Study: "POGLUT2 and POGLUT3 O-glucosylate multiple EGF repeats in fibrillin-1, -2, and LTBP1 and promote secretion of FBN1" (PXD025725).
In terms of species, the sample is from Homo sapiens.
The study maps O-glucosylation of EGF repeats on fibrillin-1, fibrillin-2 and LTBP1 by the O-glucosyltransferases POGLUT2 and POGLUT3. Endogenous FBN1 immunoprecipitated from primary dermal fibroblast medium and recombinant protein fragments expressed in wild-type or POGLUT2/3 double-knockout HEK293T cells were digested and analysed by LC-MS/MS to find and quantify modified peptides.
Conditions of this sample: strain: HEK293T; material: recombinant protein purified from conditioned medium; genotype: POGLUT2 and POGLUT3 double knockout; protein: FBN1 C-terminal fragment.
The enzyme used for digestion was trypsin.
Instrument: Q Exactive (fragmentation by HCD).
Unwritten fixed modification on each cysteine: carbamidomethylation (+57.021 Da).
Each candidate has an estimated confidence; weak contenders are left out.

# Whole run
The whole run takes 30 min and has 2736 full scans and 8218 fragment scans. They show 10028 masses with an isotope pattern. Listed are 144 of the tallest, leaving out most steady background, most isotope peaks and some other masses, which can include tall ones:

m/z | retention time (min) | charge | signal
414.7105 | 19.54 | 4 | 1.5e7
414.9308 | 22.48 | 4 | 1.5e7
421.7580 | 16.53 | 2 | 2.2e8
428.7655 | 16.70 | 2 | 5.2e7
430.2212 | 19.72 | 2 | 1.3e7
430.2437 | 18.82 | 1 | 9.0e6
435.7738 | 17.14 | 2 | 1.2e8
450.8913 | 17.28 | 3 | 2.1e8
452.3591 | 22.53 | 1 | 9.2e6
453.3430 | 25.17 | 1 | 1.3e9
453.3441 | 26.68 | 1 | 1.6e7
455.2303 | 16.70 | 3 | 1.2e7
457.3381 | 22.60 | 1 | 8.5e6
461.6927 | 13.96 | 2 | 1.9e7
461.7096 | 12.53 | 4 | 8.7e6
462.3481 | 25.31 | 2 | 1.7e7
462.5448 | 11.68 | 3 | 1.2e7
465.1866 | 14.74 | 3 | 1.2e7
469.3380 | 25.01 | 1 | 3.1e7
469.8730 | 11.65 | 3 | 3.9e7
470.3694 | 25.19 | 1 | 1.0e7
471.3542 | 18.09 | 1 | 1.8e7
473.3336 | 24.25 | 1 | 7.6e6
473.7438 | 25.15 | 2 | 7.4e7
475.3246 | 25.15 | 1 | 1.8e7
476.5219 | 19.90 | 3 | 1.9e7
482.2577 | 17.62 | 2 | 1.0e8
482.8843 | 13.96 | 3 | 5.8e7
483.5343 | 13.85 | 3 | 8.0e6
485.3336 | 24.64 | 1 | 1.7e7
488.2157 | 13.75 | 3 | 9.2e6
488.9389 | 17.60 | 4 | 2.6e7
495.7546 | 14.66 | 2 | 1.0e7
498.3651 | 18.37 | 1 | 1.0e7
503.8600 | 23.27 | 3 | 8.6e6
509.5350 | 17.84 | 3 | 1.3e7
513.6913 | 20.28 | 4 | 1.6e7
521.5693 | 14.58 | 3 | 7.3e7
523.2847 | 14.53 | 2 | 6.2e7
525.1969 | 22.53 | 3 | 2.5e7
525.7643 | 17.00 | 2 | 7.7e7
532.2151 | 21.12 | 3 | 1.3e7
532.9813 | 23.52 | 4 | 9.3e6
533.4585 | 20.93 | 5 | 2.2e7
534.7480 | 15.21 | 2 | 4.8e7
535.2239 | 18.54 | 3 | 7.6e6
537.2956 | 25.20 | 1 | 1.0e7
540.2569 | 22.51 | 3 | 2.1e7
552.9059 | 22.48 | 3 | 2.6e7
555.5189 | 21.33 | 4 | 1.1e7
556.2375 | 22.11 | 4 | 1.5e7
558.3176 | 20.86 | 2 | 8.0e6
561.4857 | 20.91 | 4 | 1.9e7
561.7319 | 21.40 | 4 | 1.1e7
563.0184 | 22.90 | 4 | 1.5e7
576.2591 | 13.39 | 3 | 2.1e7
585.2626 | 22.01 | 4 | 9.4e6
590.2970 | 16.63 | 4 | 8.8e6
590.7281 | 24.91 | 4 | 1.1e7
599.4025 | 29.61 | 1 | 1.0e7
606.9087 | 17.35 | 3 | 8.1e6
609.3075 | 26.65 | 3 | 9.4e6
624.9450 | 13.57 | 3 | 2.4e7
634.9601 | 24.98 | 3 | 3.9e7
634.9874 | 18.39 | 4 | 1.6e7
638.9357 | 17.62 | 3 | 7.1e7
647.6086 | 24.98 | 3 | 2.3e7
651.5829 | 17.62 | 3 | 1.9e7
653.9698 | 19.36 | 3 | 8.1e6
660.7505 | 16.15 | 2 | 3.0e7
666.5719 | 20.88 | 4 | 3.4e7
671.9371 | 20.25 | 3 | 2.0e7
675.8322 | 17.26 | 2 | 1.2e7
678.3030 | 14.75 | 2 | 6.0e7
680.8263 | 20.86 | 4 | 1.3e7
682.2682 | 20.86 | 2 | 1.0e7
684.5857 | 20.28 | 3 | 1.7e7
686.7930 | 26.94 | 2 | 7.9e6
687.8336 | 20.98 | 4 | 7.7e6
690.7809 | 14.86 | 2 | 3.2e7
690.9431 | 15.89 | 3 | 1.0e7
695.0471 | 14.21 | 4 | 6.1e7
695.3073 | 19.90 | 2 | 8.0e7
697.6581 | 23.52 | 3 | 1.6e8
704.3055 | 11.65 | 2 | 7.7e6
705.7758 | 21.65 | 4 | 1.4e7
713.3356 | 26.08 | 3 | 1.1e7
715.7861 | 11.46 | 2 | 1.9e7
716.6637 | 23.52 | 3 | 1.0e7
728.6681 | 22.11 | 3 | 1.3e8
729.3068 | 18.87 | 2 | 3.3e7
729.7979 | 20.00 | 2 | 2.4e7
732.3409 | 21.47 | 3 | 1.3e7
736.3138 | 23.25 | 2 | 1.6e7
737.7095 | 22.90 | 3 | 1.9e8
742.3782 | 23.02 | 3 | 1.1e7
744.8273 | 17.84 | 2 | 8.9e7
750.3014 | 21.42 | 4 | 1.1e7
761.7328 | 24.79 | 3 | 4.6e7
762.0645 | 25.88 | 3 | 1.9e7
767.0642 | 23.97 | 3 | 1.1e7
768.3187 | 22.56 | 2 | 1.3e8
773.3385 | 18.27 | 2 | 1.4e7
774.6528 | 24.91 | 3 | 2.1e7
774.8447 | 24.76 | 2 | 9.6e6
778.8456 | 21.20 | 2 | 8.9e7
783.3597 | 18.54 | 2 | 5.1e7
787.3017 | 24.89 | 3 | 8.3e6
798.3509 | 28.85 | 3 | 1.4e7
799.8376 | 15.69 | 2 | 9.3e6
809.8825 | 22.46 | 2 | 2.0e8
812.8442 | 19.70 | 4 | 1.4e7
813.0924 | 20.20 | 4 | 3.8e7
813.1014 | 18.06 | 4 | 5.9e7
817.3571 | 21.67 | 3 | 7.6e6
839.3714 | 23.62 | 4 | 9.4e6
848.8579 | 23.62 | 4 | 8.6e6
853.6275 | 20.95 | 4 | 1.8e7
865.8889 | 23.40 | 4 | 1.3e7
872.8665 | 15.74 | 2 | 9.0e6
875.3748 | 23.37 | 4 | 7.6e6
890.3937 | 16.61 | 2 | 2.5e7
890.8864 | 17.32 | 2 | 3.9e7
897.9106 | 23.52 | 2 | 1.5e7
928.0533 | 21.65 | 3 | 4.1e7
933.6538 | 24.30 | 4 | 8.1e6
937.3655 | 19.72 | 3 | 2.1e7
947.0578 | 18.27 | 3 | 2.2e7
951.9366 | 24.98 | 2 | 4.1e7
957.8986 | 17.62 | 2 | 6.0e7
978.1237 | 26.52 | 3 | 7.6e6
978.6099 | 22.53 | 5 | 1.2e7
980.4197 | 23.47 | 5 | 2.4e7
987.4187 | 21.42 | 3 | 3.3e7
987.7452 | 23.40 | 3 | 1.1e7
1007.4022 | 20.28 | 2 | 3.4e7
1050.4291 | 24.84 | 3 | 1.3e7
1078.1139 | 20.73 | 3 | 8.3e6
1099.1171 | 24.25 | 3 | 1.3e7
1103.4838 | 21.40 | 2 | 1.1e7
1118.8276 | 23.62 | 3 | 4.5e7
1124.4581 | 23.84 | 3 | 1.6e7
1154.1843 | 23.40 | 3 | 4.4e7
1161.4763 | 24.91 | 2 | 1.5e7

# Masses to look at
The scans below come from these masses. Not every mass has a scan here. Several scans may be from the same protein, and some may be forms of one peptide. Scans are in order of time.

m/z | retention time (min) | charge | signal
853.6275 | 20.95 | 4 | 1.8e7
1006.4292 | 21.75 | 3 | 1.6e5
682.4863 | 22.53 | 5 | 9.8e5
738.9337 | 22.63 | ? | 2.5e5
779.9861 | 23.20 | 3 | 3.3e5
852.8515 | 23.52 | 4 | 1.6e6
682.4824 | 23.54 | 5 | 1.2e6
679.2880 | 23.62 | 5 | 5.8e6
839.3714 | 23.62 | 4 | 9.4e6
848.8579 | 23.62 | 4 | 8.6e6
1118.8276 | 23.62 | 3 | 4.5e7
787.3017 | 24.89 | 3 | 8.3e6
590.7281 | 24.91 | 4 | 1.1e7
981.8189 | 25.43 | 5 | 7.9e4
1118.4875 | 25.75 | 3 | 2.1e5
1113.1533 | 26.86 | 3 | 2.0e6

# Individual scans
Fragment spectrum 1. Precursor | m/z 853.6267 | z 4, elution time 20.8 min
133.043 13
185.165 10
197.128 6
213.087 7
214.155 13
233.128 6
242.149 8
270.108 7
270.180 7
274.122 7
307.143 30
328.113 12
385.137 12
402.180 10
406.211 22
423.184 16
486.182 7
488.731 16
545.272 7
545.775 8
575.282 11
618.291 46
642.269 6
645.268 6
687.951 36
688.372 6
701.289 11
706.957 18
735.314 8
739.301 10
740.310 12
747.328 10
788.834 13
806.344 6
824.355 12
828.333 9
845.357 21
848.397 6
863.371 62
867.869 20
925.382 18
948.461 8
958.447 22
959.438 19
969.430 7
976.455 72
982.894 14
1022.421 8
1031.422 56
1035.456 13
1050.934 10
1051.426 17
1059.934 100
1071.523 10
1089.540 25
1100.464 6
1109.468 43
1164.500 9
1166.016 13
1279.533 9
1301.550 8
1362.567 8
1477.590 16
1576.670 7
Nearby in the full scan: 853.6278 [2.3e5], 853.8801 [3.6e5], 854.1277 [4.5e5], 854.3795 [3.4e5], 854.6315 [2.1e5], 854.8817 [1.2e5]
Identified fragments: no ion series assigned
Candidate sequences: none found

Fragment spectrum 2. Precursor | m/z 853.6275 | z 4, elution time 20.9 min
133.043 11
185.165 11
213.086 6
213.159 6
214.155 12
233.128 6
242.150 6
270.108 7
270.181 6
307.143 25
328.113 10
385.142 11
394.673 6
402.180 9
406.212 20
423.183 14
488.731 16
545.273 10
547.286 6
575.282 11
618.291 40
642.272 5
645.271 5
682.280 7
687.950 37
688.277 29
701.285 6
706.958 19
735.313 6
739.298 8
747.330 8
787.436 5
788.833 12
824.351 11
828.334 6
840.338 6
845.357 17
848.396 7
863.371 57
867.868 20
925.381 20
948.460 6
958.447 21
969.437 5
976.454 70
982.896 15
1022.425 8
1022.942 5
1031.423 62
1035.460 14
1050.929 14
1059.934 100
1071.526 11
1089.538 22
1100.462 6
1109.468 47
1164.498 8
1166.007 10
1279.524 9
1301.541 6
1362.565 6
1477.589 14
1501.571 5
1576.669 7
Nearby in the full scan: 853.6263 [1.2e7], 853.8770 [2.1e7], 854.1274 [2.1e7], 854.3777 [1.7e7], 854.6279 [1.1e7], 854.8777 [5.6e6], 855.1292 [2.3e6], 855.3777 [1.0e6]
Identified fragments: no ion series assigned
Candidate sequences: unassigned

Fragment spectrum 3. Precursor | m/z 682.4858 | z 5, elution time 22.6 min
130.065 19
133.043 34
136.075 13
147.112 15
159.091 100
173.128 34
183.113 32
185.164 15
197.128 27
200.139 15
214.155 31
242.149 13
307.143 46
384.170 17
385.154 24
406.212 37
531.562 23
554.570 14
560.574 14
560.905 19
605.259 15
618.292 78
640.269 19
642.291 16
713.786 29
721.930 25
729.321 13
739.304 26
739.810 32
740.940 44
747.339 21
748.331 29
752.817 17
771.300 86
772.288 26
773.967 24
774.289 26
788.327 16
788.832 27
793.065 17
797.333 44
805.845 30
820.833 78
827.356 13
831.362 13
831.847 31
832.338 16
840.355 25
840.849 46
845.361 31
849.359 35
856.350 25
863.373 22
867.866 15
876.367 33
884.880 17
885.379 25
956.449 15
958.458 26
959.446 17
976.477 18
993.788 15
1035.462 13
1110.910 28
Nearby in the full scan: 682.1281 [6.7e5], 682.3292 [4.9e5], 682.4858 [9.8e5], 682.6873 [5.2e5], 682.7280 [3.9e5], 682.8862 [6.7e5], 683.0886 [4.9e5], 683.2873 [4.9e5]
Identified fragments: 147.112 y(1)+, 307.143 y(2)+, 406.212 y(3)+, 618.292 y(5)+, 747.339 y(6)+, 1035.462 y(8)+, 640.269 y(10)++, 713.786 y(11)++, 771.300 y(12)++, 820.833 y(13)++, 856.350 y(14)++, 721.930 y(18)+++, 1110.910 y(19)++, 740.940 y(19)+++, 773.967 y(20)+++, 849.359 y(22)+++, 242.149 b(2)+, 863.373 b(8)+, 729.321 y(6)-H2O+, 739.304 y(12)-CH4SO++, 788.832 y(13)-CH4SO++, 384.170 b(3)-H2O+, 385.154 b(3)-NH3+, 845.361 b(8)-H2O+, 214.155 a(2)+, 133.043 C(cam) immonium, 136.075 Y immonium, 739.810 y(12)-CH4SO++ 13C
Candidate sequences: {"QICPYGSGIIVGPDDSAVDM(+15.99)DECKEPDVCK with a calcium ion in place of two protons (+37.947 Da) (unlocalised)": 0.90}

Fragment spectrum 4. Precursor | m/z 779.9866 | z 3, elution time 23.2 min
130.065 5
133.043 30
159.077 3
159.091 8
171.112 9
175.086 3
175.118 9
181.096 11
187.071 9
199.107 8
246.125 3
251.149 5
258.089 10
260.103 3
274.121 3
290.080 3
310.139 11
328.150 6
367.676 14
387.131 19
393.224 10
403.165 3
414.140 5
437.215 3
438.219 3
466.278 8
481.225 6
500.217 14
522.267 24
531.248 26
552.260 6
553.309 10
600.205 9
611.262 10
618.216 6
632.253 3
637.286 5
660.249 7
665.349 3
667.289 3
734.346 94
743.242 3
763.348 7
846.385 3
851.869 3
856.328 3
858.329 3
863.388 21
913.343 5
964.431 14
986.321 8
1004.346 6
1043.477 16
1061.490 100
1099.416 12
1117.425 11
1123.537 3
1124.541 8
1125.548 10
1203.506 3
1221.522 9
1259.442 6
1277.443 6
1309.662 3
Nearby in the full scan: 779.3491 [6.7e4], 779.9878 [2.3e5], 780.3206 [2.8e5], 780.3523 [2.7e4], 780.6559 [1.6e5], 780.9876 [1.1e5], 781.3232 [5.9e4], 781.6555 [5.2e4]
Identified fragments: 175.118 y(1)+, 393.224 y(3)+, 522.267 y(4)+, 637.286 y(5)+, 734.346 y(6)+, 367.676 y(6)++, 863.388 y(7)+, 964.431 y(8)+, 1061.490 y(9)+, 531.248 y(9)++, 1221.522 y(10)+, 611.262 y(10)++, 187.071 b(2)+, 618.216 b(6)+, 1004.346 b(9)+, 1117.425 b(10)+, 1277.443 b(11)+, 1043.477 y(9)-H2O+, 1203.506 y(10)-H2O+, 851.869 y(14)-H2O++, 600.205 b(6)-H2O+, 986.321 b(9)-H2O+, 1099.416 b(10)-H2O+, 1259.442 b(11)-H2O+, 159.077 a(2)+, 171.112 int(PT-CO), 181.096 int(PT-H2O), 199.107 int(PT), 246.125 int(LC-CO), 258.089 int(PC), 260.103 int(GW(+15.99)), 274.121 int(LC), 290.080 int(CE), 310.139 int(PTE-H2O), 328.150 int(PTE), 387.131 int(PCE), 403.165 int(CEL), 500.217 int(PCEL), 660.249 int(PCELC), 133.043 C(cam) immonium, 159.091 W immonium
Candidate sequences: {"GEGW(+15.99)GDPCELCPTEPDEAFR": 0.70}

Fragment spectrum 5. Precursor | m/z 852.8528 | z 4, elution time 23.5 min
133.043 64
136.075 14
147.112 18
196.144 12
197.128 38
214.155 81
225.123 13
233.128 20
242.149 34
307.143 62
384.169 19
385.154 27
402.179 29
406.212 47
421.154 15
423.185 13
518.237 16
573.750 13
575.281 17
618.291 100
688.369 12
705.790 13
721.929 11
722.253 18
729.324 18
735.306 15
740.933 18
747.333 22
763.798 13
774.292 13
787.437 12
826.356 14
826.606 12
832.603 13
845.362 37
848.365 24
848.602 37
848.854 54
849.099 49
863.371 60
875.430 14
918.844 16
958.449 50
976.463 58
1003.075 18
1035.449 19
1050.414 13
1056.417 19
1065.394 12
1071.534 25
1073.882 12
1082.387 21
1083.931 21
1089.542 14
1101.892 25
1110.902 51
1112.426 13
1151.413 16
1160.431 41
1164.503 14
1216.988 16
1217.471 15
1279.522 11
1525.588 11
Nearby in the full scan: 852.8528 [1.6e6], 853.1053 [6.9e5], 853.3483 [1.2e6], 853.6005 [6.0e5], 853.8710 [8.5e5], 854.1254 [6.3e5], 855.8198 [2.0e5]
Same neutral mass as scan 3, in a different charge state. A modification may sit on another residue here, which would move the fragments between the two sites. The peaks in common include scan 3's y(2)+, y(3)+, y(5)+, y(6)+, y(8)+, y(18)+++, y(19)++ and y(19)+++.
Identified fragments: 147.112 y(1)+, 307.143 y(2)+, 406.212 y(3)+, 618.291 y(5)+, 747.333 y(6)+, 875.430 y(7)+, 1035.449 y(8)+, 518.237 y(8)++, 1164.503 y(9)+, 1279.522 y(10)+, 918.844 y(15)++, 1082.387 y(18)++, 721.929 y(18)+++, 1110.902 y(19)++, 740.933 y(19)+++, 1160.431 y(20)++, 1216.988 y(21)++, 1003.075 y(27)+++, 1056.417 y(28)+++, 242.149 b(2)+, 402.179 b(3)+, 863.371 b(8)+, 976.463 b(9)+, 1089.542 b(10)+, 729.324 y(6)-H2O+, 573.750 y(9)-H2O++, 1073.882 y(18)-NH3++, 1101.892 y(19)-H2O++, 1151.413 y(20)-H2O++, 225.123 b(2)-NH3+, 384.169 b(3)-H2O+, 385.154 b(3)-NH3+, 845.362 b(8)-H2O+, 958.449 b(9)-H2O+, 1071.534 b(10)-H2O+, 214.155 a(2)+, 848.365 parent-H2O++++, 848.602 parent-NH3++++, 421.154 int(CPY), 575.281 int(PYGSGI), 133.043 C(cam) immonium, 136.075 Y immonium, 848.854 parent-NH3++++ 13C, 849.099 parent-NH3++++ 13C2
Candidate sequences: {"QICPYGSGIIVGPDDSAVDM(+15.99)DECKEPDVCK with a calcium ion in place of two protons (+37.947 Da) (unlocalised)": 0.85, "QICPYGSGIIVGP(+15.99)DDSAVDMDECKEPDVCK with a calcium ion in place of two protons (+37.947 Da) (unlocalised)": 0.05}
The peaks do not settle the modification site.

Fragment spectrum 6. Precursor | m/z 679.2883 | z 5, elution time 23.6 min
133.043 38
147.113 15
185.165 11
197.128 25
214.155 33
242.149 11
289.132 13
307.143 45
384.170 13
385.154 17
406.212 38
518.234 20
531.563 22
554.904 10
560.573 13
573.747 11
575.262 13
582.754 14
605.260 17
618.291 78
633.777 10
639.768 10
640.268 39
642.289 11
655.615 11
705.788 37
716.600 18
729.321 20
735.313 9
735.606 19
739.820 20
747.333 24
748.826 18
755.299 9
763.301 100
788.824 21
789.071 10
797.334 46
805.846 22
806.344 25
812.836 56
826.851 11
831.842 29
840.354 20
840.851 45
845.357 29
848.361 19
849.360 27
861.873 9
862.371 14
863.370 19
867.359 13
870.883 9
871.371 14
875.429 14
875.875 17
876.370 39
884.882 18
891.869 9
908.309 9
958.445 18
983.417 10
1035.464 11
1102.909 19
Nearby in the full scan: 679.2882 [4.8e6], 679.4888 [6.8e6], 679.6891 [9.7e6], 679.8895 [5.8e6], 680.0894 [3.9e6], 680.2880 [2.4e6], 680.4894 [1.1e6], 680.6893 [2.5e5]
Against scan 5, the neutral mass is about 15.98 Da lighter. The peaks in common include that scan's y(1)+, y(2)+, y(3)+, y(5)+, y(6)+, y(7)+, y(8)+ and y(8)++. Shifted by that mass, divided by the ion's charge: scan 5's y(18)+++ to 716.600, y(19)++ to 1102.909, y(19)+++ to 735.606.
Identified fragments: 147.113 y(1)+, 307.143 y(2)+, 406.212 y(3)+, 618.291 y(5)+, 747.333 y(6)+, 875.429 y(7)+, 1035.464 y(8)+, 518.234 y(8)++, 582.754 y(9)++, 640.268 y(10)++, 705.788 y(11)++, 763.301 y(12)++, 812.836 y(13)++, 848.361 y(14)++, 891.869 y(15)++, 716.600 y(18)+++, 1102.909 y(19)++, 735.606 y(19)+++, 242.149 b(2)+, 806.344 b(7)+, 863.370 b(8)+, 289.132 y(2)-H2O+, 729.321 y(6)-H2O+, 573.747 y(9)-H2O++, 384.170 b(3)-H2O+, 385.154 b(3)-NH3+, 845.357 b(8)-H2O+, 958.445 b(9)-H2O+, 214.155 a(2)+, 133.043 C(cam) immonium
Candidate sequences: {"QICPYGSGIIVGPDDSAVDMDECKEPDVCK + a calcium ion in place of two protons (+37.947 Da) (site open)": 0.90}

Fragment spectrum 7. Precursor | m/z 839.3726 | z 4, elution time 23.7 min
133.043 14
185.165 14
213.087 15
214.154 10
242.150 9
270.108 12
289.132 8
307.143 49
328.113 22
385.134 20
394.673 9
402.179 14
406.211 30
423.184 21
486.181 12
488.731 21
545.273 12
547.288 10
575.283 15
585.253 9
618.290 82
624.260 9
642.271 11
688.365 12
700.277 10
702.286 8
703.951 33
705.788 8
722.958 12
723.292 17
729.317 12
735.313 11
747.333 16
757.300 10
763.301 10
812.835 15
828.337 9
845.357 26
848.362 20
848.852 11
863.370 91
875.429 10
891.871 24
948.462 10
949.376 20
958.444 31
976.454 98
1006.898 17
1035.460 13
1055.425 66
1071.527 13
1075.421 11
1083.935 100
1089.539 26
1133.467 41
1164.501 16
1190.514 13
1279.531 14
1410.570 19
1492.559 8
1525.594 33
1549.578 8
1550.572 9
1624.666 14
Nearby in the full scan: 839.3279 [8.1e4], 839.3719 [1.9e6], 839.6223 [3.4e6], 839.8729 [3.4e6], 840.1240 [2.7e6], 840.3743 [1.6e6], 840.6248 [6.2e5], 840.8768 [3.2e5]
Compared with scan 6, the neutral mass is about 37.94 Da lighter. Recurring here: scan 6's y(5)+, y(6)+, y(7)+, y(8)+, y(11)++, y(12)++, y(13)++ and y(15)++. Moved by the same mass, divided by the ion's charge: that scan's y(18)+++ to 703.951, y(19)++ to 1083.935, y(19)+++ to 722.958.
Identified fragments: 307.143 y(2)+, 406.211 y(3)+, 618.290 y(5)+, 747.333 y(6)+, 875.429 y(7)+, 1035.460 y(8)+, 1164.501 y(9)+, 1279.531 y(10)+, 1410.570 y(11)+, 705.788 y(11)++, 1525.594 y(12)+, 763.301 y(12)++, 1624.666 y(13)+, 812.835 y(13)++, 891.871 y(15)++, 949.376 y(16)++, 1006.898 y(17)++, 1055.425 y(18)++, 703.951 y(18)+++, 1083.935 y(19)++, 722.958 y(19)+++, 1133.467 y(20)++, 242.150 b(2)+, 402.179 b(3)+, 863.370 b(8)+, 976.454 b(9)+, 1089.539 b(10)+, 289.132 y(2)-H2O+, 729.317 y(6)-H2O+, 1075.421 y(19)-NH3++, 702.286 b(6)-NH3+, 845.357 b(8)-H2O+, 958.444 b(9)-H2O+, 1071.527 b(10)-H2O+, 214.154 a(2)+, 948.462 a(9)+, 213.087 int(PD), 270.108 int(GPD), 328.113 int(PDD), 385.134 int(GPDD), 486.181 int(PDDSA), 575.283 int(PYGSGI), 585.253 int(PDDSAV), 133.043 C(cam) immonium, 723.292 y(19)+++ 13C
Candidate sequences: {"QICPYGSGIIVGPDDSAVDMDECKEPDVCK": 0.99}

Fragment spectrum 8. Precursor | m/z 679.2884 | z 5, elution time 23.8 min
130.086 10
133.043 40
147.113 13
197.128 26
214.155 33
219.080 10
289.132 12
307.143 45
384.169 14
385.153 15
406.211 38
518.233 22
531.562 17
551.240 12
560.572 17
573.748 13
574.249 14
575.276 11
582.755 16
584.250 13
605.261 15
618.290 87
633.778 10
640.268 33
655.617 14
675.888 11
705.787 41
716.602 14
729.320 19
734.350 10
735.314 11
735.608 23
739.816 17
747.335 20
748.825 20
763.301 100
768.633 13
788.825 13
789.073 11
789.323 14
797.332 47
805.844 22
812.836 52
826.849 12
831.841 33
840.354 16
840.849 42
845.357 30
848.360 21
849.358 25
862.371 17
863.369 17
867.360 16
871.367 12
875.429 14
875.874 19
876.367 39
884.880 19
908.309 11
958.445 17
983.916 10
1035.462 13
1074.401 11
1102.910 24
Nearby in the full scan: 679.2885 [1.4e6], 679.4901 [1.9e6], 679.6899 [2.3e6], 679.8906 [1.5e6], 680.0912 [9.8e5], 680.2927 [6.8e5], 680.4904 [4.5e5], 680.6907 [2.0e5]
The same precursor as scan 6 and at about the same time. Shared peaks include scan 6's y(10)++, y(11)++, y(12)++, y(13)++, y(14)++, y(18)+++, y(19)++ and y(19)+++.
Identified fragments: 147.113 y(1)+, 307.143 y(2)+, 406.211 y(3)+, 618.290 y(5)+, 747.335 y(6)+, 875.429 y(7)+, 1035.462 y(8)+, 518.233 y(8)++, 582.755 y(9)++, 640.268 y(10)++, 705.787 y(11)++, 763.301 y(12)++, 812.836 y(13)++, 848.360 y(14)++, 1074.401 y(18)++, 716.602 y(18)+++, 1102.910 y(19)++, 735.608 y(19)+++, 768.633 y(20)+++, 863.369 b(8)+, 130.086 y(1)-NH3+, 289.132 y(2)-H2O+, 729.320 y(6)-H2O+, 573.748 y(9)-H2O++, 384.169 b(3)-H2O+, 385.153 b(3)-NH3+, 789.323 b(7)-NH3+, 845.357 b(8)-H2O+, 958.445 b(9)-H2O+, 214.155 a(2)+, 675.888 parent-NH3^5, 133.043 C(cam) immonium, 574.249 y(9)-H2O++ 13C
Candidate sequences: {"QICPYGSGIIVGPDDSAVDMDECKEPDVCK, carrying a calcium ion in place of two protons (+37.947 Da) at an undetermined site": 0.90}

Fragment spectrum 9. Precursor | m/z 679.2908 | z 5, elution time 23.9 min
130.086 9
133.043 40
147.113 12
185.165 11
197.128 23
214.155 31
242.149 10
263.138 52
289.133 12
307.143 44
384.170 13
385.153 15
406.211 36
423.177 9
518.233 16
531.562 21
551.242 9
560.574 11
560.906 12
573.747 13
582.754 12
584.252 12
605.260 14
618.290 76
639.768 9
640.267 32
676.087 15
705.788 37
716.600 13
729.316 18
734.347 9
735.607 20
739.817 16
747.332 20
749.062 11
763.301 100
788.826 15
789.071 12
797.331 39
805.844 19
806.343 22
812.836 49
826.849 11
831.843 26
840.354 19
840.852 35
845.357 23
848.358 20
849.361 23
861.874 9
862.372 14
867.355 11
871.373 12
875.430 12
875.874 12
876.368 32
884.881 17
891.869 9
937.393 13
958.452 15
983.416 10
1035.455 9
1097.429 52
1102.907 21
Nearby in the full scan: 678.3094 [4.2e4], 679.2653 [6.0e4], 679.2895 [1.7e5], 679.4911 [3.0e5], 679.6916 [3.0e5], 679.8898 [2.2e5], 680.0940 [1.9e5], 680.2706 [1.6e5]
Compared with scan 7, the neutral mass is about 37.96 Da heavier. Shared peaks include that scan's y(5)+, y(6)+, y(7)+, y(8)+, y(11)++, y(12)++, y(13)++ and y(15)++. Moved by the same mass, divided by the ion's charge: that scan's y(18)+++ to 716.600, y(19)++ to 1102.907, y(19)+++ to 735.607.
Identified fragments: 147.113 y(1)+, 307.143 y(2)+, 406.211 y(3)+, 618.290 y(5)+, 747.332 y(6)+, 875.430 y(7)+, 1035.455 y(8)+, 518.233 y(8)++, 582.754 y(9)++, 640.267 y(10)++, 705.788 y(11)++, 763.301 y(12)++, 812.836 y(13)++, 848.358 y(14)++, 891.869 y(15)++, 716.600 y(18)+++, 1102.907 y(19)++, 735.607 y(19)+++, 242.149 b(2)+, 806.343 b(7)+, 130.086 y(1)-NH3+, 289.133 y(2)-H2O+, 729.316 y(6)-H2O+, 573.747 y(9)-H2O++, 384.170 b(3)-H2O+, 385.153 b(3)-NH3+, 845.357 b(8)-H2O+, 958.452 b(9)-H2O+, 214.155 a(2)+, 133.043 C(cam) immonium
Candidate sequences: {"QICPYGSGIIVGPDDSAVDMDECKEPDVCK and a potassium ion in place of a proton (+37.956 Da), position not fixed by the fragments": 0.90}

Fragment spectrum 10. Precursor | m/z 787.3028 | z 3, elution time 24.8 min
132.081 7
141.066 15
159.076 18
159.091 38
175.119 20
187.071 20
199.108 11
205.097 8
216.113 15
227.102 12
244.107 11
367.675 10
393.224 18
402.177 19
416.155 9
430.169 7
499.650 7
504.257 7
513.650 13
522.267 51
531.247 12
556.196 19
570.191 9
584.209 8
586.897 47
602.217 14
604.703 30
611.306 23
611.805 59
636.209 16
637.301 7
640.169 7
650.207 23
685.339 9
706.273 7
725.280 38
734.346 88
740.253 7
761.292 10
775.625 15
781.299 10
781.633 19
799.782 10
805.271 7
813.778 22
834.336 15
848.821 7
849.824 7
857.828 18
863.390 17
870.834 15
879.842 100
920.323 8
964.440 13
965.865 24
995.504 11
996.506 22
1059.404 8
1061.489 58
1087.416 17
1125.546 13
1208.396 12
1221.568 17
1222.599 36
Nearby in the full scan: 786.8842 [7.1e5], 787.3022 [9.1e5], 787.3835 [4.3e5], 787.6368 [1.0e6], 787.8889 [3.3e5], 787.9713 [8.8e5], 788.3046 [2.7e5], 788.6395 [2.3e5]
Identified fragments: 175.119 y(1)+, 393.224 y(3)+, 522.267 y(4)+, 637.301 y(5)+, 734.346 y(6)+, 367.675 y(6)++, 863.390 y(7)+, 964.440 y(8)+, 1061.489 y(9)+, 531.247 y(9)++, 879.842 y(14)++, 965.865 y(16)++, 706.273 y(17)+++, 1087.416 y(18)++, 725.280 y(18)+++, 187.071 b(2)+, 430.169 b(4)+, 602.217 b(6)+, 504.257 y(4)-H2O+, 870.834 y(14)-H2O++, 584.209 b(6)-H2O+, 159.076 a(2)+, 402.177 a(4)+, 781.299 parent-H2O+++, 781.633 parent-NH3+++, 199.108 int(PT), 216.113 int(GW-CO), 227.102 int(EP), 244.107 int(GW), 416.155 int(GWGD), 159.091 W immonium
Candidate sequences: {"GEGWGDPCELCPTEPDEAFR with a potassium ion in place of a proton (+37.956 Da); the site is not settled": 0.90}

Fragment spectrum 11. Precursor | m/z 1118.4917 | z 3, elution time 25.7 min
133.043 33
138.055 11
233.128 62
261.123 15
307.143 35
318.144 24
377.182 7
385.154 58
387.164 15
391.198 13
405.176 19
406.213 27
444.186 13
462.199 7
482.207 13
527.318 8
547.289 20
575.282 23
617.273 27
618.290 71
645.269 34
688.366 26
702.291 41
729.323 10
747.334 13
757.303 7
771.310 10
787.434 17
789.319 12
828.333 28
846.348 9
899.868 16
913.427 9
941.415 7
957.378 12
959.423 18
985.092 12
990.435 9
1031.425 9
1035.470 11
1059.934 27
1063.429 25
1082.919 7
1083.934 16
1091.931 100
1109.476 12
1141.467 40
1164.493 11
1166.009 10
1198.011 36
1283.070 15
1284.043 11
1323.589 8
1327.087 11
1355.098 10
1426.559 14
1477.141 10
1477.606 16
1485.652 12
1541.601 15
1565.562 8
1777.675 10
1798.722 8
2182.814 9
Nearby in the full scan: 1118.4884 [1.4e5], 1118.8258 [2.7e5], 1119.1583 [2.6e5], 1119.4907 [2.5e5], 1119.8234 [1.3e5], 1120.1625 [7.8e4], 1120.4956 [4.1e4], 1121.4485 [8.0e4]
Relative to scan 7, the neutral mass is about 1.01 Da lighter. Shared peaks include that scan's y(2)+, y(3)+, y(5)+, y(6)+, y(8)+ and y(9)+.
Identified fragments: 307.143 y(2)+, 406.213 y(3)+, 261.123 y(4)++, 618.290 y(5)+, 747.334 y(6)+, 1035.470 y(8)+, 1164.493 y(9)+, 1426.559 y(11)+, 1541.601 y(12)+, 771.310 y(12)++, 1798.722 y(15)+, 899.868 y(15)++, 957.378 y(16)++, 1063.429 y(18)++, 1091.931 y(19)++, 1141.467 y(20)++, 1198.011 y(21)++, 1283.070 y(23)++, 1355.098 y(25)++, 990.435 y(27)+++, 385.154 b(3)+, 482.207 b(4)+, 645.269 b(5)+, 702.291 b(6)+, 789.319 b(7)+, 846.348 b(8)+, 959.423 b(9)+, 729.323 y(6)-H2O+, 1031.425 y(18)-CH4SO++, 1059.934 y(19)-CH4SO++, 1082.919 y(19)-H2O++, 1166.009 y(21)-CH4SO++, 828.333 b(8)-H2O+, 941.415 b(9)-H2O+, 617.273 a(5)+, 318.144 int(PYG), 405.176 int(PYGS), 462.199 int(PYGSG), 575.282 int(PYGSGI), 133.043 C(cam) immonium
Candidate sequences: {"(-17.03)-QICPYGSGIIVGPDDSAVDM(+15.99)DECKEPDVCK": 0.90}

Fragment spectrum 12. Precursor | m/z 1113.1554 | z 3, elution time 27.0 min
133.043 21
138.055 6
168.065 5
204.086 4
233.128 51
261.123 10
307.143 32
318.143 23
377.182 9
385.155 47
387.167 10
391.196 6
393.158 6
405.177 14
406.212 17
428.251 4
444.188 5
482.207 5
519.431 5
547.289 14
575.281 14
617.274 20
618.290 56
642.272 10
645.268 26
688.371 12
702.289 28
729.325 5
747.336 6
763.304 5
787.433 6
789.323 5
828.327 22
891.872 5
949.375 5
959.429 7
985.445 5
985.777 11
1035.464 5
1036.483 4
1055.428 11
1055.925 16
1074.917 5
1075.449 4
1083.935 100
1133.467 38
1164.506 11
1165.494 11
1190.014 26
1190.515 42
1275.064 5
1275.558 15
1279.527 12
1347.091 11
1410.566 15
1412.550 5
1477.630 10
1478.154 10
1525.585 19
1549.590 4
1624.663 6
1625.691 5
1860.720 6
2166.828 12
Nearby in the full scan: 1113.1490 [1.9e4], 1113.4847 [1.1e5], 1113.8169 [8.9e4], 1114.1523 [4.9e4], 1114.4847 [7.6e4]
Compared with scan 11, the neutral mass is about 16.01 Da lighter. Shared peaks include that scan's b(9)+, y(2)+, y(3)+, y(4)++, y(5)+, y(6)+, y(8)+ and y(9)+. Shifted by that mass, divided by the ion's charge: scan 11's y(11)+ to 1410.566, y(12)+ to 1525.585, y(12)++ to 763.304, y(15)++ to 891.872, y(16)++ to 949.375.
Identified fragments: 307.143 y(2)+, 406.212 y(3)+, 261.123 y(4)++, 618.290 y(5)+, 747.336 y(6)+, 1035.464 y(8)+, 1164.506 y(9)+, 1279.527 y(10)+, 1410.566 y(11)+, 1525.585 y(12)+, 763.304 y(12)++, 1624.663 y(13)+, 891.872 y(15)++, 949.375 y(16)++, 1055.428 y(18)++, 1083.935 y(19)++, 1133.467 y(20)++, 1190.014 y(21)++, 1275.064 y(23)++, 1347.091 y(25)++, 385.155 b(3)+, 482.207 b(4)+, 645.268 b(5)+, 702.289 b(6)+, 789.323 b(7)+, 959.429 b(9)+, 729.325 y(6)-H2O+, 1074.917 y(19)-H2O++, 828.327 b(8)-H2O+, 617.274 a(5)+, 318.143 int(PYG), 405.177 int(PYGS), 575.281 int(PYGSGI), 133.043 C(cam) immonium, 1055.925 y(18)++ 13C, 1190.515 y(21)++ 13C
Candidate sequences: {"(-17.03)-QICPYGSGIIVGPDDSAVDMDECKEPDVCK": 0.99}

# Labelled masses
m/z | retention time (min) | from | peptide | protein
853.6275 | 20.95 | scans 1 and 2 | unlabelled | -
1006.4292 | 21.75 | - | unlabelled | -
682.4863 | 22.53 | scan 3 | QICPYGSGIIVGPDDSAVDM(+15.99)DECKEPDVCK with a calcium ion in place of two protons (+37.947 Da) (unlocalised) | FBN1
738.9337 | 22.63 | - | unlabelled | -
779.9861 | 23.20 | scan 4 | GEGW(+15.99)GDPCELCPTEPDEAFR (uncertain) | FBN1, if the peptide is right
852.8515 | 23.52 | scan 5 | QICPYGSGIIVGPDDSAVDM(+15.99)DECKEPDVCK and a calcium ion in place of two protons (+37.947 Da), position not fixed by the fragments (site uncertain) | FBN1
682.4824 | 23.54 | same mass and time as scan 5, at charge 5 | QICPYGSGIIVGPDDSAVDM(+15.99)DECKEPDVCK, carrying a calcium ion in place of two protons (+37.947 Da) at an undetermined site (site uncertain) | FBN1
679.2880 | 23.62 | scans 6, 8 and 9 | QICPYGSGIIVGPDDSAVDMDECKEPDVCK and a calcium ion in place of two protons (+37.947 Da), position not fixed by the fragments | FBN1
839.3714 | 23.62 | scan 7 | QICPYGSGIIVGPDDSAVDMDECKEPDVCK | FBN1
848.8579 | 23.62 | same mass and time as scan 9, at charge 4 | QICPYGSGIIVGPDDSAVDMDECKEPDVCK + a potassium ion in place of a proton (+37.956 Da) (site open) | FBN1
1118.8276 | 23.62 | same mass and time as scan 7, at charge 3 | QICPYGSGIIVGPDDSAVDMDECKEPDVCK | FBN1
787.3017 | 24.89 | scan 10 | GEGWGDPCELCPTEPDEAFR with a potassium ion in place of a proton (+37.956 Da) (unlocalised) | FBN1
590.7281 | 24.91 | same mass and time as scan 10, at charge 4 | GEGWGDPCELCPTEPDEAFR, carrying a potassium ion in place of a proton (+37.956 Da) at an undetermined site | FBN1
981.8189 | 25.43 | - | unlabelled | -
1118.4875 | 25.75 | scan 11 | (-17.03)-QICPYGSGIIVGPDDSAVDM(+15.99)DECKEPDVCK | FBN1
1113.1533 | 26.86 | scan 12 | (-17.03)-QICPYGSGIIVGPDDSAVDMDECKEPDVCK | FBN1

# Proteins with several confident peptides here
- Scans 3, 5, 6, 7, 8, 9, 10, 11 and 12: 2 peptides of Fibrillin-1 (FBN1, P35555). These scans cover residues 2089-2138 of its 2871 residues. Scan 4 may belong here too.